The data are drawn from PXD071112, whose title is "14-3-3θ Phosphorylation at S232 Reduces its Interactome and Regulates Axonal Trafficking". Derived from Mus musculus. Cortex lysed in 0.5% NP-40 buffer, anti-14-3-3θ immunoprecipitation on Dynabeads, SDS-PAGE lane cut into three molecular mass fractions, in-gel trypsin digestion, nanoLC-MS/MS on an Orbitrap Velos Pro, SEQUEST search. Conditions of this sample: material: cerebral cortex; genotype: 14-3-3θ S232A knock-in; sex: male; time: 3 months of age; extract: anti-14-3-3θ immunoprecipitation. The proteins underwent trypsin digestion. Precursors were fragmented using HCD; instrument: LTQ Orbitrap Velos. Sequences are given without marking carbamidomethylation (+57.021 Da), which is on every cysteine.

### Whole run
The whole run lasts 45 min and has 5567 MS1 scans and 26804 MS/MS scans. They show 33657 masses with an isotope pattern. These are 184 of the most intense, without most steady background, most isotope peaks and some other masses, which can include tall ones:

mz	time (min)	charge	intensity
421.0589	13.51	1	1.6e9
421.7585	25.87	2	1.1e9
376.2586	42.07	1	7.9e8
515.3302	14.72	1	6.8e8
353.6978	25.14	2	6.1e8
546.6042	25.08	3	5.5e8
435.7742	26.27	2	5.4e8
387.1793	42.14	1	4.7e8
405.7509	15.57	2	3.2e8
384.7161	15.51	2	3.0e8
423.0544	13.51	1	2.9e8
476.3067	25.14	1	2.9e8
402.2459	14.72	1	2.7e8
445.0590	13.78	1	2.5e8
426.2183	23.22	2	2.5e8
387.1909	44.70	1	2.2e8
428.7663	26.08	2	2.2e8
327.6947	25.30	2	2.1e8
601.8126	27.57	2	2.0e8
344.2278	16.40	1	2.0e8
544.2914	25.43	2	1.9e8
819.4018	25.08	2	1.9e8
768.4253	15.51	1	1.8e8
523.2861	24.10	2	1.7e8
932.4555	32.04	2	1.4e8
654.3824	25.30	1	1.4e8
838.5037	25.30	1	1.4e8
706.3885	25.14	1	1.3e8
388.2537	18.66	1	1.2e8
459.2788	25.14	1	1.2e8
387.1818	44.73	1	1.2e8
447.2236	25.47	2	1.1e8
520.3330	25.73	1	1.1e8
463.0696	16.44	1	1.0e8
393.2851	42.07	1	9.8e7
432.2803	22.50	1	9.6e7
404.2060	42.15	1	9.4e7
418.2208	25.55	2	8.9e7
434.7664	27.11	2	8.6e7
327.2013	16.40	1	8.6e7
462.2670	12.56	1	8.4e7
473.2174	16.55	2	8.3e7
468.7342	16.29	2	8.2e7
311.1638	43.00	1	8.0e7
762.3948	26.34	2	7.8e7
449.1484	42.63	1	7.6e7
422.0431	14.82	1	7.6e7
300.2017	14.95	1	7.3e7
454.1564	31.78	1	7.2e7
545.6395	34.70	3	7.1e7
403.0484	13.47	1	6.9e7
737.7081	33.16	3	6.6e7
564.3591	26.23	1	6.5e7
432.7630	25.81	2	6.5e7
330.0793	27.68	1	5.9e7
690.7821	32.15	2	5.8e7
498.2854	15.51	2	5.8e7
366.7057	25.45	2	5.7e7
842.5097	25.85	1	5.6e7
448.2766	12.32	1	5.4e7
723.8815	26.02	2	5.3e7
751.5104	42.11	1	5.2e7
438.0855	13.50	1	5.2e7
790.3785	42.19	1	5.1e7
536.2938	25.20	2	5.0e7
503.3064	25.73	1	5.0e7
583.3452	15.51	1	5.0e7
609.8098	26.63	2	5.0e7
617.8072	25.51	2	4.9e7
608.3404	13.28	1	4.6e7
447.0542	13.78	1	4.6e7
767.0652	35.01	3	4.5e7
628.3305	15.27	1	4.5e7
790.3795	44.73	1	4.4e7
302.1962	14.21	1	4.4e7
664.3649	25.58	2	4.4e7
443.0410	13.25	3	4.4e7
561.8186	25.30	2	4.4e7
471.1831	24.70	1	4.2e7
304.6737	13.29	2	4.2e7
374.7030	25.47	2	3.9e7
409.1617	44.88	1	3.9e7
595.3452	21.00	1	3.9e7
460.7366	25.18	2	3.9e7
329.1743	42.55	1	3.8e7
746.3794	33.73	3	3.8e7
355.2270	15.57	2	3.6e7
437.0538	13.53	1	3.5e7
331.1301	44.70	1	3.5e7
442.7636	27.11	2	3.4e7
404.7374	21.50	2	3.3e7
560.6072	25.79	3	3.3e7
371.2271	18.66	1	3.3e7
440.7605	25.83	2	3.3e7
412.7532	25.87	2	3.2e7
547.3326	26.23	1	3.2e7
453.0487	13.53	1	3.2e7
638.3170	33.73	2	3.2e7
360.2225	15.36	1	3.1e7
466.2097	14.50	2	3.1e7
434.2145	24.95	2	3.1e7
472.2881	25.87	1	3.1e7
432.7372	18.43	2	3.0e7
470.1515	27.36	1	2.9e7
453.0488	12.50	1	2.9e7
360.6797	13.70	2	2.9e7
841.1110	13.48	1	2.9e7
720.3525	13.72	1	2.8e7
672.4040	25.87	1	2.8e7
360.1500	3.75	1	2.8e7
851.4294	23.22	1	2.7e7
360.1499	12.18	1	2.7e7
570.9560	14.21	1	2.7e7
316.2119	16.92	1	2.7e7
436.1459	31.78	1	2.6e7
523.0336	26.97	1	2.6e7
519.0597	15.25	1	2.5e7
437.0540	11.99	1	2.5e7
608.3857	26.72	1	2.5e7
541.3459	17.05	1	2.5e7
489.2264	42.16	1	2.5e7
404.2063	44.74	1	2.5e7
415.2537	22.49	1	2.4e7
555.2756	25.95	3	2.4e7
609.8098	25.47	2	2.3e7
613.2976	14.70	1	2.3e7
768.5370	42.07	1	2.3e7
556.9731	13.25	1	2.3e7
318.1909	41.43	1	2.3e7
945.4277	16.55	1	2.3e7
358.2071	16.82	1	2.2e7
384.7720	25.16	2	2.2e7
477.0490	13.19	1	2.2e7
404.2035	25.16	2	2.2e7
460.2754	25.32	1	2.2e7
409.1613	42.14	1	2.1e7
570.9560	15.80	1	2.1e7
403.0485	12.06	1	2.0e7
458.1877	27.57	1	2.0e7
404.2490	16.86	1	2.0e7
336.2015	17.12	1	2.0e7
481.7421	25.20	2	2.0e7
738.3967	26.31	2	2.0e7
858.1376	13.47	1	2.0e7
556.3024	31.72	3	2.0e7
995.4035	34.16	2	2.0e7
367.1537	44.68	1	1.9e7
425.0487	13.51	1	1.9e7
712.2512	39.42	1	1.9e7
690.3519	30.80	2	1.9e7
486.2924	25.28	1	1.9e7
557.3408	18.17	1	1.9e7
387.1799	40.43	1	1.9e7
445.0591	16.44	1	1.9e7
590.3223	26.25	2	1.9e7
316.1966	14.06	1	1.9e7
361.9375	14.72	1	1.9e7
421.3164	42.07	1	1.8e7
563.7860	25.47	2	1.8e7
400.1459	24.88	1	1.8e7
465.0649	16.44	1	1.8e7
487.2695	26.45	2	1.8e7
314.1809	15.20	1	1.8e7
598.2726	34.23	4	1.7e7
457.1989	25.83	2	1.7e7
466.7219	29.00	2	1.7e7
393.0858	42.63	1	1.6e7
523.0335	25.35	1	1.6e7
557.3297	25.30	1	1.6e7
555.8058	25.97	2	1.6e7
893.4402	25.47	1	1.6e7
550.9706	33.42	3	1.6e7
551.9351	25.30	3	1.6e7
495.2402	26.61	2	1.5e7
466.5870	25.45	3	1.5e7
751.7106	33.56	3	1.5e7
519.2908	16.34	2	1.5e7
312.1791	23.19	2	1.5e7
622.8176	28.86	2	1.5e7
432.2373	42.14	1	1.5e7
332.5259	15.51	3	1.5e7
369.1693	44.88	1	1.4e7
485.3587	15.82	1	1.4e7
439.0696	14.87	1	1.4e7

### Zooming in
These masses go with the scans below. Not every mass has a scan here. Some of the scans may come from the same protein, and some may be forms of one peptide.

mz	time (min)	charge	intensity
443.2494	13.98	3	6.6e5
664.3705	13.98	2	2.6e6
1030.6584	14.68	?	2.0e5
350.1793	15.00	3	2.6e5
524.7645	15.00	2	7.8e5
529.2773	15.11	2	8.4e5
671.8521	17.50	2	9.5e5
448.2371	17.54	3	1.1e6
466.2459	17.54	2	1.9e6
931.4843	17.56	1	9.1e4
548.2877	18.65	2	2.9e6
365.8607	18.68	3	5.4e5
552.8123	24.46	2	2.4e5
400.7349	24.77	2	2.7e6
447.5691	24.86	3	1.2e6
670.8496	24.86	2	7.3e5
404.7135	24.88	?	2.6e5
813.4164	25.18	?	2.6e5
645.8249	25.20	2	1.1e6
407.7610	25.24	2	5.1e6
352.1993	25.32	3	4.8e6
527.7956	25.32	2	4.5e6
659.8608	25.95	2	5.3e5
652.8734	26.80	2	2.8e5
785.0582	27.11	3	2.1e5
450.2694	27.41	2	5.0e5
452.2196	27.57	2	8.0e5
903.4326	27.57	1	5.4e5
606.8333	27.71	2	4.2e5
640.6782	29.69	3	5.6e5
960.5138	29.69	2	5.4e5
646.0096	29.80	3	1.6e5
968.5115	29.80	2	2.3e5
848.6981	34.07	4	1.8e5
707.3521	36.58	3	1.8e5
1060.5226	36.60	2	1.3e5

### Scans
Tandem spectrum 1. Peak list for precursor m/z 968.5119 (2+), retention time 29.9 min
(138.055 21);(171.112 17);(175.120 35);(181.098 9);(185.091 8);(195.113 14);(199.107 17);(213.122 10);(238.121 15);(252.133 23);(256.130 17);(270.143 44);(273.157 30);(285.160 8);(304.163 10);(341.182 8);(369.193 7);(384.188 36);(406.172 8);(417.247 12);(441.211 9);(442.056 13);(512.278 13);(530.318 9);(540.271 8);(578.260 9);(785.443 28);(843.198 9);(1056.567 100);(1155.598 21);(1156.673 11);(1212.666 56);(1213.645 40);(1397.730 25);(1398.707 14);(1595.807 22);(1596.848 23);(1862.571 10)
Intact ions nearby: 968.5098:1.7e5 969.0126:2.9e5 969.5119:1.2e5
Ranked matches:
* (ac)-LGGAPTGQGVSPSPSAILER	moderate, 80%
Source protein: SRC kinase signaling inhibitor 1 (Srcin1, Q9QWI6), if the peptide is right
Explained peaks:
  1056.567 y10
  1212.666 y12
  270.143 b3
  384.188 internal PTGQ
  175.120 y1
  785.443 y7
  1397.730 y14
  252.133 b3-H2O
  1595.807 y16
  1155.598 y11
  199.107 internal PT
  171.112 internal PT-CO
  256.130 internal PTG
  238.121 internal PTG-H2O
  195.113 b2-H2O
  417.247 y3
  213.122 b2
  304.163 y2
  181.098 internal PT-H2O
  441.211 internal PTGQG
  530.318 y4
  540.271 internal PTGQGV
  185.091 internal SP
  341.182 b4

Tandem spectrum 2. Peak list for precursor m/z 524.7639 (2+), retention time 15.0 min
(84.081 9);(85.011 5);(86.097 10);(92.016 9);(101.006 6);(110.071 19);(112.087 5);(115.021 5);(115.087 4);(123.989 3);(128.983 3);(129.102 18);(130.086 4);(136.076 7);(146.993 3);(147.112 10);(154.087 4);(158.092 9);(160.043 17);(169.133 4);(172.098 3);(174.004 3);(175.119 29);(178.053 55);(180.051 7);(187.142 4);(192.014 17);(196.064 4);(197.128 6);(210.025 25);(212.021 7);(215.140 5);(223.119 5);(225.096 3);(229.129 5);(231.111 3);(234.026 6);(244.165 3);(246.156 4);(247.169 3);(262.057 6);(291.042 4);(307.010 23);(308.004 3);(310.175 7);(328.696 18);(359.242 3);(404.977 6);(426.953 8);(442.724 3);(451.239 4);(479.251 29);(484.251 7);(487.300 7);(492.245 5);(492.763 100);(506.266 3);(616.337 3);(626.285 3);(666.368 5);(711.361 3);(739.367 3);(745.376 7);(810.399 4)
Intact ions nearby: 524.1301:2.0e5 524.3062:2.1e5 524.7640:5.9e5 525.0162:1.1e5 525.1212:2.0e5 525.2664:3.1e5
Ranked matches:
* M(ox)REEQLAR	strong, 90%
Source protein: MAP7 domain-containing protein 1 (Map7d1, A2AJI0)
Explained peaks:
  492.763 precursor-CH4SO^2
  175.119 y1
  86.097 immonium L/I
  158.092 y1-NH3
  745.376 y6
  487.300 y4
  229.129 y2-NH3
  112.087 immonium R-NH3
  451.239 y7^2
  246.156 y2
  810.399 b7-CH4SO
  616.337 y5
  626.285 b5-CH4SO
  359.242 y3
  739.367 b6-CH4SO
  442.724 y7-NH3^2

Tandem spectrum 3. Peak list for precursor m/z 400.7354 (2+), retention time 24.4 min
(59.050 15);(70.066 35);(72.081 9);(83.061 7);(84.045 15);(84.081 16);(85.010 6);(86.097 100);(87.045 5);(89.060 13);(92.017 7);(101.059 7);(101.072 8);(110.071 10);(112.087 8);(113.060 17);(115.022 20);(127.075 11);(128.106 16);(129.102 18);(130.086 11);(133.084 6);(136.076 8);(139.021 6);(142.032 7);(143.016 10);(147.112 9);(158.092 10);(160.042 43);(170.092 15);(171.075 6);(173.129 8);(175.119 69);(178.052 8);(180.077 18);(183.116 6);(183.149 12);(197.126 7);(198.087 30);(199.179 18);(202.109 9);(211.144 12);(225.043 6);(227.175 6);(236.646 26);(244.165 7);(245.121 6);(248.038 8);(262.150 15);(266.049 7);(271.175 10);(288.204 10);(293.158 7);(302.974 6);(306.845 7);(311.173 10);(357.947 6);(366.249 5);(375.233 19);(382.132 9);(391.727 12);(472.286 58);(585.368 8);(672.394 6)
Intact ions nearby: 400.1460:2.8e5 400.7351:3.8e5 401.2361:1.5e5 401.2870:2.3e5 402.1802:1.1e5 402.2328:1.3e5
Ranked matches:
* QSLPLSR	very strong, 99%
Source protein: SRC kinase signaling inhibitor 1 (Srcin1, Q9QWI6)
Explained peaks:
  86.097 immonium L/I
  175.119 y1
  472.286 y4
  70.066 immonium P
  198.087 b2-H2O
  236.646 y4^2
  375.233 y3
  84.045 immonium Q-NH3
  262.150 y2
  183.149 internal LP-CO
  211.144 internal LP
  391.727 precursor-H2O^2
  158.092 y1-NH3
  311.173 b3-H2O
  101.072 a1
  585.368 y5
  112.087 immonium R-NH3
  672.394 y6
  245.121 y2-NH3

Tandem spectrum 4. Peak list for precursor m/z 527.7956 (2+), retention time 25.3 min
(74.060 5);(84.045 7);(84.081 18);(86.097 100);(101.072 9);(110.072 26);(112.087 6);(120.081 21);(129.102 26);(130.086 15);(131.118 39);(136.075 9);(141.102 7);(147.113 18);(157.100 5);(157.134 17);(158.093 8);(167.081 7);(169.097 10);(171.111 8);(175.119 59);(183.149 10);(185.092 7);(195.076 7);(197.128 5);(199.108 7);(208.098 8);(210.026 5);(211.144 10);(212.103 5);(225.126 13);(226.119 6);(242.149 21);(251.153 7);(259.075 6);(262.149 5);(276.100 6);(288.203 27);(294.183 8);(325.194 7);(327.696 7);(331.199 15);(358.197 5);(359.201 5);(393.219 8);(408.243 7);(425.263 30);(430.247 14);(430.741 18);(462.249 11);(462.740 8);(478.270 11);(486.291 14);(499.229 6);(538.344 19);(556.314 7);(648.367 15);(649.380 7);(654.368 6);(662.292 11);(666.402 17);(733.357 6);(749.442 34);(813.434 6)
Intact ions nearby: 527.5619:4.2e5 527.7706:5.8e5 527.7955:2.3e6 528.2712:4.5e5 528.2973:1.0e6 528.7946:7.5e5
Ranked matches:
* LQM(ox)QLHLR	very strong, 99%
Source protein: SRC kinase signaling inhibitor 1 (Srcin1, Q9QWI6)
Explained peaks:
  86.097 immonium L/I
  175.119 y1
  749.442 y6-CH4SO
  425.263 y3
  288.203 y2
  110.072 immonium H
  242.149 b2
  538.344 y4
  666.402 y5
  225.126 b2-NH3
  101.072 immonium Q
  462.740 y7-NH3^2
  158.093 y1-NH3
  325.194 y5-NH3^2
  251.153 internal LH
  84.045 immonium Q-NH3
  649.380 y5-NH3
  499.229 b4-H2O
  813.434 y6
  276.100 internal QM(ox)
  112.087 immonium R-NH3

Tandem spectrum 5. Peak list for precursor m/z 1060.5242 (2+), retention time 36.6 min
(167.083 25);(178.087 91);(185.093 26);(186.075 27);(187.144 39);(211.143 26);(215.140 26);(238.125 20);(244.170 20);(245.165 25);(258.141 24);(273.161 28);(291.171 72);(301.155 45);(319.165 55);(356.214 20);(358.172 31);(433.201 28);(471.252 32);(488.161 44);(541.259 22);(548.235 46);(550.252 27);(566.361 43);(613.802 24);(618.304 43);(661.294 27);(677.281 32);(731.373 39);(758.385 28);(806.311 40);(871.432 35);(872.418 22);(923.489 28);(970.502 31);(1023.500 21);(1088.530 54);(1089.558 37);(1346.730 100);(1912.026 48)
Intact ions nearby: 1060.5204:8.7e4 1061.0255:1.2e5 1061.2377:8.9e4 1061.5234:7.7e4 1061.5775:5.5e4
Ranked matches:
* (ac)-YLNDEELITQQLNDLEK	strong, 90%
Source protein: SRC kinase signaling inhibitor 1 (Srcin1, Q9QWI6)
Explained peaks:
  178.087 a1
  291.171 a2
  319.165 b2
  1088.530 y9
  548.235 b4
  301.155 b2-H2O
  488.161 internal NDEE
  618.304 y5
  806.311 b6
  731.373 y6
  187.144 internal IT-CO
  471.252 internal ITQQ
  677.281 b5
  970.502 y8-NH3
  358.172 internal TQQ
  433.201 b3
  215.140 internal IT
  258.141 y2-H2O
  356.214 internal ELI

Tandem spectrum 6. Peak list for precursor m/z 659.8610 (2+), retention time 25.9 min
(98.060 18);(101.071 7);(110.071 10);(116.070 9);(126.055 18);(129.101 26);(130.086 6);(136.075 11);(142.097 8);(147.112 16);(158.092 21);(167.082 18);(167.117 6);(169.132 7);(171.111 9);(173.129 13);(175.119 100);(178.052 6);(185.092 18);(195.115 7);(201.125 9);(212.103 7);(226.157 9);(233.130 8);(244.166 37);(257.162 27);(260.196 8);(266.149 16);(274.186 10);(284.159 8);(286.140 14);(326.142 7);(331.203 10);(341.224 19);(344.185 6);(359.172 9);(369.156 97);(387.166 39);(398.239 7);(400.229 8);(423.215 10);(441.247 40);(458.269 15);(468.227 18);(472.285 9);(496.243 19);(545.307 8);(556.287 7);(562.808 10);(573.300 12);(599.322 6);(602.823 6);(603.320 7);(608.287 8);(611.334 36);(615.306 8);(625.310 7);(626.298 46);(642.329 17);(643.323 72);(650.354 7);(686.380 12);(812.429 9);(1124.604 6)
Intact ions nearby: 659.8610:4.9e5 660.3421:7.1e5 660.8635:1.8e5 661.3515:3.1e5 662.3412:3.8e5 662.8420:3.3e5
Ranked matches:
* PPPNNLLNQSPK	very strong, 99%
Source protein: SRC kinase signaling inhibitor 1 (Srcin1, Q9QWI6)
Explained peaks:
  441.247 y4-H2O
  244.166 y2
  611.334 y11^2
  129.101 y1-H2O
  341.224 internal NLL
  147.112 y1
  573.300 y5
  686.380 y6
  562.808 y10^2
  331.203 y3
  226.157 y2-H2O
  400.229 y7^2
  195.115 b2
  101.071 immonium Q
  603.320 y11-NH3^2 isotope
  326.142 internal PNN
  602.823 y11-NH3^2
  130.086 y1-NH3
  167.117 a2
  1124.604 y10

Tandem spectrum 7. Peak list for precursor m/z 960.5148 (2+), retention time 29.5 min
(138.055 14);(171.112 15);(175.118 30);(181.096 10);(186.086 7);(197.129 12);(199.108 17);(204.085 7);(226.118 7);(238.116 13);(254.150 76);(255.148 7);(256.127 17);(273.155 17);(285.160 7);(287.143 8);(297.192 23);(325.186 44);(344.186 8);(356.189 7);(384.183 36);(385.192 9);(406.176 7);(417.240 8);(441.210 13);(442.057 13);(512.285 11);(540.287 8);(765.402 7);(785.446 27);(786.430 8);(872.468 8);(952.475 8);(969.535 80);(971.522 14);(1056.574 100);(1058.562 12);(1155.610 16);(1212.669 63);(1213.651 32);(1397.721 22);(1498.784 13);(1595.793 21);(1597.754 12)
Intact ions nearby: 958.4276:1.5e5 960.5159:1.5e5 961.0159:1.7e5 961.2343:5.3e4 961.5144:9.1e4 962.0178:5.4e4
Ranked matches:
* (+26)-LGGAPTGQGVSPSPSAILER	strong, 85%
Source protein: SRC kinase signaling inhibitor 1 (Srcin1, Q9QWI6)
Explained peaks:
  1056.574 y10
  969.535 y9
  254.150 b3
  1212.669 y12
  325.186 b4
  384.183 internal PTGQ
  175.118 y1
  785.446 y7
  297.192 a4
  1397.721 y14
  1595.793 y16
  256.127 internal PTG
  199.108 internal PT
  1155.610 y11
  171.112 internal PT-CO
  238.116 internal PTG-H2O
  1498.784 y15
  441.210 internal PTGQG
  197.129 b2
  181.096 internal PT-H2O
  385.192 internal PTGQ isotope
  417.240 y3
  872.468 y8
  287.143 y2-NH3
  952.475 y9-NH3
  226.118 internal GAP
  765.402 b9
  186.086 internal GQ
  255.148 b3 isotope

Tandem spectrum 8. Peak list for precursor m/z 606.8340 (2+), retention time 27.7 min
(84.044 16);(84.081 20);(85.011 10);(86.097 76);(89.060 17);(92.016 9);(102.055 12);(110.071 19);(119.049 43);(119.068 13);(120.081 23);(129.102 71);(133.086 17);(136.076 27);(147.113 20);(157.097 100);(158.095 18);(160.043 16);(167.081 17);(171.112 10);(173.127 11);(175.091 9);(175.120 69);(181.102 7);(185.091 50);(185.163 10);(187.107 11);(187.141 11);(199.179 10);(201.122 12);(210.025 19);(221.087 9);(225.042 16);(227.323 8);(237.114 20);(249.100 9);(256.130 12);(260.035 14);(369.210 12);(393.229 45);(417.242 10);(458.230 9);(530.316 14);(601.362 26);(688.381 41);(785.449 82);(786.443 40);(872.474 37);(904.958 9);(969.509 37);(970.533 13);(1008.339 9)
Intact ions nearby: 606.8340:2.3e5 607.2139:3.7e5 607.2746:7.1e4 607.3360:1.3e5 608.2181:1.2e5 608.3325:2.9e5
Against scan 7, this peptide measures about 707.36 Da lighter. The peaks in common include scan 7's y1, y3, y7 and y8.
Ranked matches:
* GVSPSPSAILER	very strong, 99%
Source protein: SRC kinase signaling inhibitor 1 (Srcin1, Q9QWI6)
Explained peaks:
  157.097 b2
  785.449 y7
  86.097 immonium L/I
  129.102 a2
  175.120 y1
  185.091 internal SP
  393.229 y7^2
  688.381 y6
  786.443 y7 isotope
  872.474 y8
  969.509 y9
  601.362 y5
  158.095 y1-NH3
  167.081 internal SP-H2O
  84.044 immonium E-H2O
  530.316 y4
  369.210 internal PSAI
  256.130 internal PSA
  102.055 immonium E
  187.107 internal VS
  417.242 y3

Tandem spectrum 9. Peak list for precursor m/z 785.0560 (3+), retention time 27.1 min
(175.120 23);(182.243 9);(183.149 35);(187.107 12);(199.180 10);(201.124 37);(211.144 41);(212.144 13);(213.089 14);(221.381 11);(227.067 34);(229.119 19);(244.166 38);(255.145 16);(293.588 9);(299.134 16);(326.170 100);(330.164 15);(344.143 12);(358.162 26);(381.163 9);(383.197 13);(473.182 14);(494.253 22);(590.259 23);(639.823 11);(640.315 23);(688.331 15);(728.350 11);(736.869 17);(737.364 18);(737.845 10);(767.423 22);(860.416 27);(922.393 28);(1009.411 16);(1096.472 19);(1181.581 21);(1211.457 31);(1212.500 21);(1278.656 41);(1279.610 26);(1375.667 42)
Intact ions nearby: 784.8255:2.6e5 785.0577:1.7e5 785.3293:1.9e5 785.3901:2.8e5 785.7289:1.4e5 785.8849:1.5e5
Ranked matches:
* (+26)-LADVSAPSGGPPPPHSPYSGPPSR	weak, 40%
Source protein: SRC kinase signaling inhibitor 1 (Srcin1, Q9QWI6), if the peptide is right
Explained peaks:
  326.170 b3
  1375.667 y13
  1278.656 y12
  211.144 b2
  183.149 a2
  860.416 y8
  175.120 y1
  767.423 b8
  494.253 b5-H2O
  1181.581 y11
  737.364 y14^2 isotope
  736.869 y14^2
  299.134 internal PSGG
  688.331 y13^2
  212.144 b2 isotope
  187.107 internal VS
  639.823 y12^2
  728.350 y14-NH3^2

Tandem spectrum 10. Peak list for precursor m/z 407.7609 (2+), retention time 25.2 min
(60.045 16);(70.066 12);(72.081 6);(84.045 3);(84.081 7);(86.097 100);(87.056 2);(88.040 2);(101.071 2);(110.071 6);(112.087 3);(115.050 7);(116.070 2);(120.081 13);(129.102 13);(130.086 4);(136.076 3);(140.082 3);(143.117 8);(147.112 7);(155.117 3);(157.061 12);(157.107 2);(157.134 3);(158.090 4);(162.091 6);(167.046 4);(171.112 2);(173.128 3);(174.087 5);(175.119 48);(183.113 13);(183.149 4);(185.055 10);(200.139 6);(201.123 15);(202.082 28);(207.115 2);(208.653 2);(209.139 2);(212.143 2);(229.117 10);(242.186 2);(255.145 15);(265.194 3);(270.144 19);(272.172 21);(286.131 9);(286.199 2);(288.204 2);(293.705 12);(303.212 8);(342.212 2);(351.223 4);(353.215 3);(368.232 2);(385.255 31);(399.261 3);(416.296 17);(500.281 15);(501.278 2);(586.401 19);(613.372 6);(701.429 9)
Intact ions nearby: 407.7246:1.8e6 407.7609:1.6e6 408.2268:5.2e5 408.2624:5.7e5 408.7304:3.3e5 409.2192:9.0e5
Ranked matches:
* LDGLLKR	very strong, 99%
Source protein: SRC kinase signaling inhibitor 1 (Srcin1, Q9QWI6)
Explained peaks:
  86.097 immonium L/I
  175.119 y1
  586.401 y5
  416.296 y3
  201.123 a2
  293.705 y5^2
  229.117 b2
  701.429 y6
  303.212 y2
  143.117 internal GL-CO
  84.081 immonium K-NH3
  351.223 y6^2
  158.090 y1-NH3
  265.194 y4^2
  112.087 immonium R-NH3
  342.212 y6-H2O^2
  88.040 immonium D
  242.186 internal LK
  157.107 y1-H2O
  171.112 internal GL

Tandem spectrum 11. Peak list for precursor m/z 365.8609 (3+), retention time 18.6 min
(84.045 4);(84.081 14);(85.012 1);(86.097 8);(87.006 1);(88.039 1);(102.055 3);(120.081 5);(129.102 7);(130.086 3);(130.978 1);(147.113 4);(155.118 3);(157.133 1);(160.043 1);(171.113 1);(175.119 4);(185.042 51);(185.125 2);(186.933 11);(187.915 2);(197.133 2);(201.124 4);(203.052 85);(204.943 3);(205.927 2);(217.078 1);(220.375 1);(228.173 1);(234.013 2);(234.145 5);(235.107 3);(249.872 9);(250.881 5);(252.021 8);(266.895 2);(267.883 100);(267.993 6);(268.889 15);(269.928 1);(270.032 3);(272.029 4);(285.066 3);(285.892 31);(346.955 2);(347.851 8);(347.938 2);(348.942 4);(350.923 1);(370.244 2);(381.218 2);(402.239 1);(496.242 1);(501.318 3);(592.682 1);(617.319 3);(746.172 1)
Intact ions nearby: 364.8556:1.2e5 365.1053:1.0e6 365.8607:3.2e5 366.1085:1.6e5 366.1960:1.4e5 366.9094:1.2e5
Ranked matches:
* KVAAETDFSK	strong, 90%
Source protein: SRC kinase signaling inhibitor 1 (Srcin1, Q9QWI6)
Explained peaks:
  84.081 immonium K-NH3
  129.102 y1-H2O
  234.145 y2
  120.081 immonium F
  147.113 y1
  84.045 immonium E-H2O
  102.055 immonium E
  130.086 y1-NH3
  381.218 y3
  370.244 b4
  496.242 y4
  88.039 immonium D
  228.173 b2

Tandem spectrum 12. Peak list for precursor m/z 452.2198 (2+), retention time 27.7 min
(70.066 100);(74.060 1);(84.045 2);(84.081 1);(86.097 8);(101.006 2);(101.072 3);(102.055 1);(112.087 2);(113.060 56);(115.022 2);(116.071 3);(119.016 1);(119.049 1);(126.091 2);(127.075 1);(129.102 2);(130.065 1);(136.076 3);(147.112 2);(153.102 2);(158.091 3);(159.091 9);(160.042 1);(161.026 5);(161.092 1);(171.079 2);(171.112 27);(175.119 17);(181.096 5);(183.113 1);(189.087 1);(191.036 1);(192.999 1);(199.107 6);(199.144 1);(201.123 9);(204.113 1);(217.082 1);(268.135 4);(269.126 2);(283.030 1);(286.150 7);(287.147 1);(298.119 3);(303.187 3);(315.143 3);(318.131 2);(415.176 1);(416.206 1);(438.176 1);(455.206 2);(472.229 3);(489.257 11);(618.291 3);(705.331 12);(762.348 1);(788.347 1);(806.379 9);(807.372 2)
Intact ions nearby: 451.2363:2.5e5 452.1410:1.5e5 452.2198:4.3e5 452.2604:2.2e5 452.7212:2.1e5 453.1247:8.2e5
Ranked matches:
* EVGWEQR	very strong, 98%
Source protein: Isoform 2 of Tripartite motif-containing protein 14 (Trim14, Q8BVW3-2)
Explained peaks:
  175.119 y1
  201.123 a2
  159.091 immonium W
  286.150 b3
  268.135 b3-H2O
  158.091 y1-NH3
  101.072 immonium Q
  303.187 y2
  472.229 b4
  618.291 y4
  112.087 immonium R-NH3
  84.045 immonium E-H2O
  102.055 a1

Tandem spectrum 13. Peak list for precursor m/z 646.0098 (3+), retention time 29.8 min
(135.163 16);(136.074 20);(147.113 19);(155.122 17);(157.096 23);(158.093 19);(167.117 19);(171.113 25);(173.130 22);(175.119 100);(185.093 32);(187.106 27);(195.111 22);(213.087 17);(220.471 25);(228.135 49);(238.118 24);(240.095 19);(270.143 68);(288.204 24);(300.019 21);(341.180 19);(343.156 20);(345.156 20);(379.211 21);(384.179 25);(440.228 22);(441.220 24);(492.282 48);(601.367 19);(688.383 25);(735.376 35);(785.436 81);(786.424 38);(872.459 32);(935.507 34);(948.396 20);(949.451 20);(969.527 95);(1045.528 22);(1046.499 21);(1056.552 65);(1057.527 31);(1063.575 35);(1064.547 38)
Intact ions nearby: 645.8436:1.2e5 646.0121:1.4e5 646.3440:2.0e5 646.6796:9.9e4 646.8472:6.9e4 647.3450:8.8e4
Ranked matches:
* (ac)-LGGAPTGQGVSPSPSAILER	very weak, 35%
Source protein: SRC kinase signaling inhibitor 1 (Srcin1, Q9QWI6), if the peptide is right
Explained peaks:
  175.119 y1
  969.527 y9
  785.436 y7
  270.143 b3
  1056.552 y10
  1064.547 b12
  872.459 y8
  185.093 internal SP
  187.106 internal VS
  688.383 y6
  384.179 internal PTGQ
  157.096 internal GV
  195.111 b2-H2O
  1046.499 b12-H2O
  343.156 internal SPSA
  949.451 b11-H2O
  158.093 y1-NH3
  341.180 b4
  601.367 y5

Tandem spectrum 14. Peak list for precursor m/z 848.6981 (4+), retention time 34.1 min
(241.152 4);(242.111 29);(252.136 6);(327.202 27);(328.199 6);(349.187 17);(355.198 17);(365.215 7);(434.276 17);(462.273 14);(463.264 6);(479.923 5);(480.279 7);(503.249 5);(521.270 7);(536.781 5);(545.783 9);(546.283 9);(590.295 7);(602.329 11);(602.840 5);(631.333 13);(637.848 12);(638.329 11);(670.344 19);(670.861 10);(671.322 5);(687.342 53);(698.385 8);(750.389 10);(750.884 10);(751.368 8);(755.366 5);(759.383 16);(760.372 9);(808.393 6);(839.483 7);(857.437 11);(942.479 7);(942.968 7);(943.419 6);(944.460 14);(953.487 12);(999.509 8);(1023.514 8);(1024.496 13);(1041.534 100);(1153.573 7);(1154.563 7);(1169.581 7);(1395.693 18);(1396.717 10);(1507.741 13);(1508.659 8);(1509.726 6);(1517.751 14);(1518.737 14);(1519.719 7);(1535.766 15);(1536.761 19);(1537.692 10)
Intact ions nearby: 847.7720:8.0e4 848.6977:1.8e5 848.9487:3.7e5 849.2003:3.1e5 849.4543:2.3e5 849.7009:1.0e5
Ranked matches:
* RLNNLSPASHLASSSPPPGLPSGLPSGLPSGSPSR	strong, 90%
Source protein: SRC kinase signaling inhibitor 1 (Srcin1, Q9QWI6)
Explained peaks:
  1041.534 y11
  687.342 y7
  242.111 internal PSG
  1536.761 b15 isotope
  1395.693 y15
  355.198 internal GLPS
  349.187 internal PPPG
  759.383 b15-H2O^2
  1535.766 b15
  462.273 internal PPPGL
  1518.737 b15-NH3
  944.460 y10
  1517.751 b15-H2O
  1024.496 y11-NH3
  953.487 b9
  637.848 b12^2
  602.329 b11^2
  857.437 y9
  1396.717 y15 isotope
  546.283 b10^2 isotope
  545.783 b10^2
  698.385 b6
  1023.514 y11-H2O
  1519.719 b15-NH3 isotope
  1154.563 y12
  521.270 y11^2
  942.968 b19^2 isotope
  365.215 internal PPGL
  942.479 b19^2
  590.295 y6
  480.279 b4-H2O
  252.136 y5^2
  808.393 b16-NH3^2
  536.781 b10-H2O^2
  602.840 b11^2 isotope
  503.249 y5

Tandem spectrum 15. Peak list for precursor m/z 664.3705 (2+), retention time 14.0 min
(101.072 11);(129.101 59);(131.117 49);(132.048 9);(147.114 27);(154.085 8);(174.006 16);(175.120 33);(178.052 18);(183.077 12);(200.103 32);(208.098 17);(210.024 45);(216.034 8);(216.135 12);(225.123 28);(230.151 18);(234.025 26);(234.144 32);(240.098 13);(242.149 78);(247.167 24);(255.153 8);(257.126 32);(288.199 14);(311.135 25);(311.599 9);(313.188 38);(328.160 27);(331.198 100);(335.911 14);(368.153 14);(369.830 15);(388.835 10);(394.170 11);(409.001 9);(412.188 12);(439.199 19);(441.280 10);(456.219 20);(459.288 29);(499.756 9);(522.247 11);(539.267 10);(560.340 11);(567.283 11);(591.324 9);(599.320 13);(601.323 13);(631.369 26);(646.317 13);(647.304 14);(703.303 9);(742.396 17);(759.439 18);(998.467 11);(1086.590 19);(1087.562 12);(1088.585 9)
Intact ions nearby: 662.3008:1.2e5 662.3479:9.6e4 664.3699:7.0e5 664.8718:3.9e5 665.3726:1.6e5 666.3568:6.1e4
Ranked matches:
* IQAQQQATKPSK	very strong, 99%
Source protein: SRC kinase signaling inhibitor 1 (Srcin1, Q9QWI6)
Explained peaks:
  331.198 y3
  242.149 b2
  129.101 y1-H2O
  313.188 b3
  234.144 y2
  459.288 y4
  225.123 b2-NH3
  328.160 internal QAQ
  147.114 y1
  631.369 y6
  456.219 internal QAQQ
  1086.590 y10
  759.439 y7
  742.396 y7-NH3
  599.320 y11-NH3^2
  216.135 y2-H2O
  560.340 y5
  101.072 immonium Q
  441.280 y4-H2O
  591.324 b11^2
  499.756 y9-NH3^2

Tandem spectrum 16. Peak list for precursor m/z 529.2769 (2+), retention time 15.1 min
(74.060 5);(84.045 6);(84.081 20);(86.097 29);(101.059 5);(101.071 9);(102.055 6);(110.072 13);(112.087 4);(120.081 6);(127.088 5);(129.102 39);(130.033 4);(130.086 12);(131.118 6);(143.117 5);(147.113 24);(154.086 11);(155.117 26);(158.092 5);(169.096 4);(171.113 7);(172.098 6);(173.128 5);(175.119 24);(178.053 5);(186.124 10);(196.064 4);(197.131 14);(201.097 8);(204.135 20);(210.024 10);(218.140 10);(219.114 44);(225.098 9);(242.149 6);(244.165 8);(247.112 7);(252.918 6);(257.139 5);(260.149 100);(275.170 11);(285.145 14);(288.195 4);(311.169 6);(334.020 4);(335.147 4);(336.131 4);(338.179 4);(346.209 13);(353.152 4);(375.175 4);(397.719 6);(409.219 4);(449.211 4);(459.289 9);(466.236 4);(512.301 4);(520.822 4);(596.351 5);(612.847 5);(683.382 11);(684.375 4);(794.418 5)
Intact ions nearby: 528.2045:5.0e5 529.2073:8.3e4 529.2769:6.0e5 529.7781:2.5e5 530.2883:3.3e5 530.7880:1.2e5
Ranked matches:
* M(ox)VQSHLAAGK	very strong, 99%
Source protein: Synaptotagmin-7 (Syt7, A0A498WGM0)
Explained peaks:
  219.114 a2
  129.102 y1-H2O
  86.097 immonium L/I
  147.113 y1
  204.135 y2
  84.081 immonium K-NH3
  346.209 y4
  110.072 immonium H
  130.086 y1-NH3
  275.170 y3
  683.382 y7
  186.124 y2-H2O
  101.071 immonium Q
  459.289 y5
  247.112 b2
  397.719 y8-NH3^2
  84.045 immonium Q-NH3
  311.169 b3-CH4SO
  596.351 y6
  794.418 y8-NH3
  409.219 internal SHLA
  466.236 internal QSHL
  375.175 b3
  338.179 internal SHL
  684.375 y7 isotope
  353.152 internal QSH
  335.147 internal QSH-H2O

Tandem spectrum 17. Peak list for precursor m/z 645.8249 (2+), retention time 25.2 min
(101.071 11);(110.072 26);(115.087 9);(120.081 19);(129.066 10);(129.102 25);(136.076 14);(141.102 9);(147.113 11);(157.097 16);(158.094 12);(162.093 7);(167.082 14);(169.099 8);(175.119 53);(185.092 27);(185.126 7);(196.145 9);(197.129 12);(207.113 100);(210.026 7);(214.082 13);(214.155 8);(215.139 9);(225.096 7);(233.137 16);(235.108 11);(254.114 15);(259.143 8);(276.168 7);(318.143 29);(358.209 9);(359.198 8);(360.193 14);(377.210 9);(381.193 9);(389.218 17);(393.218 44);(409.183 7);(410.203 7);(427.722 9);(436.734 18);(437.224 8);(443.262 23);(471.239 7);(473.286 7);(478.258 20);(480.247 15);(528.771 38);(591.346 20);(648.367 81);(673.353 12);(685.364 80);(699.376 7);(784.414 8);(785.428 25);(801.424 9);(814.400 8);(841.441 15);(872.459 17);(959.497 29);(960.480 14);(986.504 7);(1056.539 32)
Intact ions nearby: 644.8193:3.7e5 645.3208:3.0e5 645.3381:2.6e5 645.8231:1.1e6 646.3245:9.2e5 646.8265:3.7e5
Ranked matches:
* SFPSSHGLTTTR	very strong, 99%
Source protein: SRC kinase signaling inhibitor 1 (Srcin1, Q9QWI6)
Explained peaks:
  207.113 a2
  648.367 y6
  175.119 y1
  393.218 y7^2
  528.771 y10^2
  1056.539 y10
  959.497 y9
  185.092 internal PS
  110.072 immonium H
  785.428 y7
  478.258 y4
  591.346 y5
  120.081 immonium F
  436.734 y8^2
  872.459 y8
  157.097 internal PS-CO
  480.247 y9^2
  167.082 internal PS-H2O
  360.193 y3-NH3
  158.094 y1-NH3
  197.129 internal LT-H2O
  235.108 b2
  427.722 y8-H2O^2
  377.210 y3
  215.139 internal LT
  359.198 y3-H2O
  259.143 y2-NH3
  225.096 internal SH
  276.168 y2
  471.239 y9-H2O^2
  409.183 internal PSSH

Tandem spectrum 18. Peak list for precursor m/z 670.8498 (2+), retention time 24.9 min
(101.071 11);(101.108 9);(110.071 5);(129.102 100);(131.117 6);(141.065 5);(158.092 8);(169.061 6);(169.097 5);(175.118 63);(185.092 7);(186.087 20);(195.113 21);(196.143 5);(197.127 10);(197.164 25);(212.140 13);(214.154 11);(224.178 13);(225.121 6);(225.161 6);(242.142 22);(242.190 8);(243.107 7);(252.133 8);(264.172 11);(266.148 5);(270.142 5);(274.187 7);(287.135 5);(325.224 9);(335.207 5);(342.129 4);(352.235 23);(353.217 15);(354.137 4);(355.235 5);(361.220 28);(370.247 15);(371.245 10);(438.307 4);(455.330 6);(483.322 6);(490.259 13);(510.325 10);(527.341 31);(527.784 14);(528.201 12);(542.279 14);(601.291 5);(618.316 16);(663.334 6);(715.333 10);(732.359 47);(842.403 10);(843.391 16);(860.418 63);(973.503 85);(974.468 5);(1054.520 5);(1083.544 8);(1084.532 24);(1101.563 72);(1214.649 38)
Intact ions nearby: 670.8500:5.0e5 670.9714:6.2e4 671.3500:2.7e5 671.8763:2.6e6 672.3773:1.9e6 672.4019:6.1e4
Ranked matches:
* (+26)-NVQLQNQESVR	strong, 90%
Source protein: SRC kinase signaling inhibitor 1 (Srcin1, Q9QWI6)
Explained peaks:
  973.503 y8
  1101.563 y9
  860.418 y7
  175.118 y1
  732.359 y6
  361.220 y3
  1084.532 y9-NH3
  618.316 y5
  843.391 y7-NH3
  542.279 y9-H2O^2
  490.259 y4
  212.140 a2
  101.071 immonium Q
  842.403 y7-H2O
  715.333 y6-NH3
  1083.544 y9-H2O
  158.092 y1-NH3
  274.187 y2
  243.107 internal QN
  601.291 y5-NH3
  141.065 b1

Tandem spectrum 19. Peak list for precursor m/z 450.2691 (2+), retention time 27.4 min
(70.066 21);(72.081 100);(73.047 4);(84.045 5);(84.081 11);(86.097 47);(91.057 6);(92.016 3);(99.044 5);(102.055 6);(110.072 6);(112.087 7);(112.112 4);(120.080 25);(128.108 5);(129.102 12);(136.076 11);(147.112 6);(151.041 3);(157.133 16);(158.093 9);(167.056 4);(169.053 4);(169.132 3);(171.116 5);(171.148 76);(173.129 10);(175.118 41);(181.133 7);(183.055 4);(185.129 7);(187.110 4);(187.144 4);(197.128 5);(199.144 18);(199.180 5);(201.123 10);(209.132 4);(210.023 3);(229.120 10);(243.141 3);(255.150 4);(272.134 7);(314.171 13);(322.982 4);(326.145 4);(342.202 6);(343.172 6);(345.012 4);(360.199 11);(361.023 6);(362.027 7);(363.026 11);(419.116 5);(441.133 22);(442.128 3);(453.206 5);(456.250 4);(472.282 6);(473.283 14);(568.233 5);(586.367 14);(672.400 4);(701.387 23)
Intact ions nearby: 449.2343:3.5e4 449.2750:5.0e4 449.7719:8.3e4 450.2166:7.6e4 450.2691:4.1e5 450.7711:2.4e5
Ranked matches:
* VVDLLANR	very strong, 99%
Source protein: Rho GTPase-activating protein 21 (Arhgap21, Q6DFV3)
Explained peaks:
  72.081 immonium V
  171.148 a2
  86.097 immonium L/I
  175.118 y1
  701.387 y6
  199.144 b2
  157.133 internal LA-CO
  473.283 y4
  586.367 y5
  314.171 b3
  360.199 y3
  201.123 internal DL-CO
  229.120 internal DL
  158.093 y1-NH3
  181.133 b2-H2O
  185.129 internal LA
  272.134 y2-NH3
  112.087 immonium R-NH3
  343.172 y3-NH3
  342.202 internal DLL

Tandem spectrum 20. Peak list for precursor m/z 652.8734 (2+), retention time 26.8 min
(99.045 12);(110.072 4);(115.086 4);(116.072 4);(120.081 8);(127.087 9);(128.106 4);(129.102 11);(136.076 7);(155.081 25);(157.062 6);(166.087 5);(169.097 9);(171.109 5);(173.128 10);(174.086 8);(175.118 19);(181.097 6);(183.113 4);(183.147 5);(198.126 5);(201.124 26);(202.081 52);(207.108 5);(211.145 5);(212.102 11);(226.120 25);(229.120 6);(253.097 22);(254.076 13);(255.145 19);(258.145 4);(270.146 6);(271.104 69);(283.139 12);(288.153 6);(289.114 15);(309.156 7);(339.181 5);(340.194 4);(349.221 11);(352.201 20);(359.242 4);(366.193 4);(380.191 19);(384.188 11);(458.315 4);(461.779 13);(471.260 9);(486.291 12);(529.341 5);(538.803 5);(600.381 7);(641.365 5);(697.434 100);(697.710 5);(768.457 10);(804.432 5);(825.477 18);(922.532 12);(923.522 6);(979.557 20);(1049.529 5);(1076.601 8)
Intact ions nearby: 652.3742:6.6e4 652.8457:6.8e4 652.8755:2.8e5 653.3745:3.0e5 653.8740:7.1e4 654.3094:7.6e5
Ranked matches:
* VEPGPGAPAAVLAR	strong, 90%
Source protein: MAP7 domain-containing protein 1 (Map7d1, A2AJI0)
Explained peaks:
  697.434 y7
  201.124 a2
  226.120 internal PGA
  979.557 y11
  175.118 y1
  380.191 internal PGPGA
  825.477 y9
  461.779 y10^2
  283.139 internal GPGA
  922.532 y10
  349.221 y7^2
  212.102 internal GPG
  768.457 y8
  1076.601 y12
  600.381 y6
  309.156 internal PGPG
  229.120 b2
  923.522 y10 isotope
  538.803 y12^2
  529.341 y5
  359.242 y3
  458.315 y4
Likely co-fragmented peptide: VGVGTSYGLPQAR (2+, m/z 652.85): y4 471.260, y6 641.365, y7 804.432, y10 1049.529

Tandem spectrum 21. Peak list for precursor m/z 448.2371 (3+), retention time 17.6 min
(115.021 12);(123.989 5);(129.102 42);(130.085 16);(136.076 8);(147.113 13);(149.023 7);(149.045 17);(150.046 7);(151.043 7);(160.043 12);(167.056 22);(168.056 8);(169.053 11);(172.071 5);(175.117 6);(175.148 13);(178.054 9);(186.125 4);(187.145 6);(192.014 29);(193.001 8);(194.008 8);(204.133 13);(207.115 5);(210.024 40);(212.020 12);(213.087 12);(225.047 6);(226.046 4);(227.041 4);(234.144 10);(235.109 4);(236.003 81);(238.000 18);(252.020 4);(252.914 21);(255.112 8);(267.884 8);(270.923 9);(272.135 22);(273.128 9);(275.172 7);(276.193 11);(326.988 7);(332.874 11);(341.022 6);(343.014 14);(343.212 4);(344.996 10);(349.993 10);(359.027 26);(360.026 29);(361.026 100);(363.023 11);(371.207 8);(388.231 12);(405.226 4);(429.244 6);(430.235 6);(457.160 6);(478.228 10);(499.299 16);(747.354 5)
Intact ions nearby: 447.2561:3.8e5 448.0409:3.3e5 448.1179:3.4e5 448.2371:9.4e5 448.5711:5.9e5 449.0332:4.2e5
Ranked matches:
* RDVKPDEDLAGK	strong, 90%
Source protein: SRC kinase signaling inhibitor 1 (Srcin1, Q9QWI6)
Explained peaks:
  129.102 y1-H2O
  272.135 b2
  499.299 b4
  130.085 y1-NH3
  204.133 y2
  147.113 y1
  478.228 b8^2
  371.207 b3
  255.112 b2-NH3
  275.172 y3
  747.354 y7
  186.125 y2-H2O
  343.212 a3

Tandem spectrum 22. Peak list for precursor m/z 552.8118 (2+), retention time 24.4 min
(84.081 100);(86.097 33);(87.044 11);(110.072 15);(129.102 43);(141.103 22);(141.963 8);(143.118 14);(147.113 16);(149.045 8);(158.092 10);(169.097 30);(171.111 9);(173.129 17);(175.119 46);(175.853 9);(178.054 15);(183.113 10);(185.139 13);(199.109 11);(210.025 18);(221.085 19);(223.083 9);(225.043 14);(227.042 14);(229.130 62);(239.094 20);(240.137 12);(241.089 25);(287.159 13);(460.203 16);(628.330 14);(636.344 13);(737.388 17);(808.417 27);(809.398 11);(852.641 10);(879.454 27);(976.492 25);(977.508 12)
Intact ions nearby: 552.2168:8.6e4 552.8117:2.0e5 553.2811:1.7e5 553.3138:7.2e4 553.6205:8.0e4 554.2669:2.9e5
Ranked matches:
* KPAATGTFGVR	very strong, 99%
Source protein: Rho GTPase-activating protein 21 (Arhgap21, Q6DFV3)
Explained peaks:
  84.081 immonium K-NH3
  175.119 y1
  808.417 y8
  879.454 y9
  976.492 y10
  737.388 y7
  636.344 y6
  977.508 y10 isotope
  158.092 y1-NH3

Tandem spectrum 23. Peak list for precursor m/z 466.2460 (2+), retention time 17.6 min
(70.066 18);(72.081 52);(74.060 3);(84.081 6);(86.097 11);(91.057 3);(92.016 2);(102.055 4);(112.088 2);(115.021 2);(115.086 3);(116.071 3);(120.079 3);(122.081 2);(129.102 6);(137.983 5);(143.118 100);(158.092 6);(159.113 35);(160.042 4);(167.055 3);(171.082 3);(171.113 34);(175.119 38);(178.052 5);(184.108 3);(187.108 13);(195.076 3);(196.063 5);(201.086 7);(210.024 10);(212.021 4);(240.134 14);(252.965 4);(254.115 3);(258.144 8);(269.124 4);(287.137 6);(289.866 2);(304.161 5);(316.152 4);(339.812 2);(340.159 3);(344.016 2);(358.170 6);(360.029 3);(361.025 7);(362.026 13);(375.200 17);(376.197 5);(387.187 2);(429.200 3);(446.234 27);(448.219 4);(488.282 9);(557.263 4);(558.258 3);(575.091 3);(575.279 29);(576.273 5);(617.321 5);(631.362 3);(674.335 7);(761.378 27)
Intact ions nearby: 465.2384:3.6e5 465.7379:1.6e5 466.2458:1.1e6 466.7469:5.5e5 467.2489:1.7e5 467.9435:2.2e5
Ranked matches:
* AVSVEAAER	very strong, 99%
Source protein: SRC kinase signaling inhibitor 1 (Srcin1, Q9QWI6)
Explained peaks:
  143.118 a2
  72.081 immonium V
  175.119 y1
  159.113 internal VS-CO
  171.113 b2
  575.279 y5
  446.234 y4
  761.378 y7
  375.200 y3
  240.134 b3-H2O
  187.108 internal VS
  258.144 b3
  201.086 internal EA
  287.137 y2-NH3
  158.092 y1-NH3
  358.170 y3-NH3
  304.161 y2
  576.273 y5 isotope
  376.197 y3 isotope
  557.263 y5-H2O
  316.152 internal SVE
  102.055 immonium E
  558.258 y5-H2O isotope
  112.088 immonium R-NH3
  387.187 internal SVEA

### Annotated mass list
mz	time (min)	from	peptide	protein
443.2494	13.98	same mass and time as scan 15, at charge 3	IQAQQQATKPSK	Srcin1
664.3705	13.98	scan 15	IQAQQQATKPSK	Srcin1
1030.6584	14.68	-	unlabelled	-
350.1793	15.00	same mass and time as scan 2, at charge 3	M(ox)REEQLAR	Map7d1
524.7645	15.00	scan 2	M(ox)REEQLAR	Map7d1
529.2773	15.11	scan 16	M(ox)VQSHLAAGK	Syt7
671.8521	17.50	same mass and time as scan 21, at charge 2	RDVKPDEDLAGK	Srcin1
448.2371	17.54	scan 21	RDVKPDEDLAGK	Srcin1
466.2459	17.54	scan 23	AVSVEAAER	Srcin1
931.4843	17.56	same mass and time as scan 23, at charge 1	AVSVEAAER	Srcin1
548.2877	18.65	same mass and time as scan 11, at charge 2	KVAAETDFSK	Srcin1
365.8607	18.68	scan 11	KVAAETDFSK	Srcin1
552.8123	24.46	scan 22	KPAATGTFGVR	Arhgap21
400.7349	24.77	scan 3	QSLPLSR	Srcin1
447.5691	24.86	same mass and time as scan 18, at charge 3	(+26)-NVQLQNQESVR	Srcin1
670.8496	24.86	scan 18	(+26)-NVQLQNQESVR	Srcin1
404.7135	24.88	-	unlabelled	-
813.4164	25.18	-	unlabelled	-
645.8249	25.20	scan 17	SFPSSHGLTTTR	Srcin1
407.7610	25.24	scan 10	LDGLLKR	Srcin1
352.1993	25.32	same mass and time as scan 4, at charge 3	LQM(ox)QLHLR	Srcin1
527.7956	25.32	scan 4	LQM(ox)QLHLR	Srcin1
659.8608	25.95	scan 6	PPPNNLLNQSPK	Srcin1
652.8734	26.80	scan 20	VEPGPGAPAAVLAR	Map7d1
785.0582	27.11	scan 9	(+26)-LADVSAPSGGPPPPHSPYSGPPSR (only a guess)	Srcin1, if the peptide is right
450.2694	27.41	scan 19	VVDLLANR	Arhgap21
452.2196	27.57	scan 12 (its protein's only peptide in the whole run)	EVGWEQR	Trim14 (rests on one peptide)
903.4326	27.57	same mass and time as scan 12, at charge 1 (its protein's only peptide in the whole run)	EVGWEQR	Trim14 (rests on one peptide)
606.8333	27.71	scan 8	GVSPSPSAILER	Srcin1
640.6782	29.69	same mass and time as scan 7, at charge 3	(+26)-LGGAPTGQGVSPSPSAILER	Srcin1
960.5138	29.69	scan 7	(+26)-LGGAPTGQGVSPSPSAILER	Srcin1
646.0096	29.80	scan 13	(ac)-LGGAPTGQGVSPSPSAILER (only a guess)	Srcin1, if the peptide is right
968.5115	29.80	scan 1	(ac)-LGGAPTGQGVSPSPSAILER (uncertain)	Srcin1, if the peptide is right
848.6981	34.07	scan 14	RLNNLSPASHLASSSPPPGLPSGLPSGLPSGSPSR	Srcin1
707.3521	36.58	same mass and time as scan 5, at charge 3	(ac)-YLNDEELITQQLNDLEK	Srcin1
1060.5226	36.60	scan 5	(ac)-YLNDEELITQQLNDLEK	Srcin1

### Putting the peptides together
- Scans 2 and 20: 2 peptides of MAP7 domain-containing protein 1 (Map7d1, A2AJI0). These scans cover residues 7-20 and 637-644 of its 846 residues.
- Scans 3, 4, 5, 6, 7, 8, 10, 11, 14, 15, 17, 18, 21 and 23: 14 peptides of SRC kinase signaling inhibitor 1 (Srcin1, Q9QWI6). These scans cover residues 232-238, 361-395, 420-451, 715-722, 740-750, 789-805, 875-881, 902-923, 972-980, 1079-1090 and 1201-1212 of its 1250 residues. Scans 1, 9 and 13 may belong here too.
- Scans 19 and 22: 2 peptides of Rho GTPase-activating protein 21 (Arhgap21, Q6DFV3). These scans cover residues 277-284 and 1132-1142 of its 1945 residues.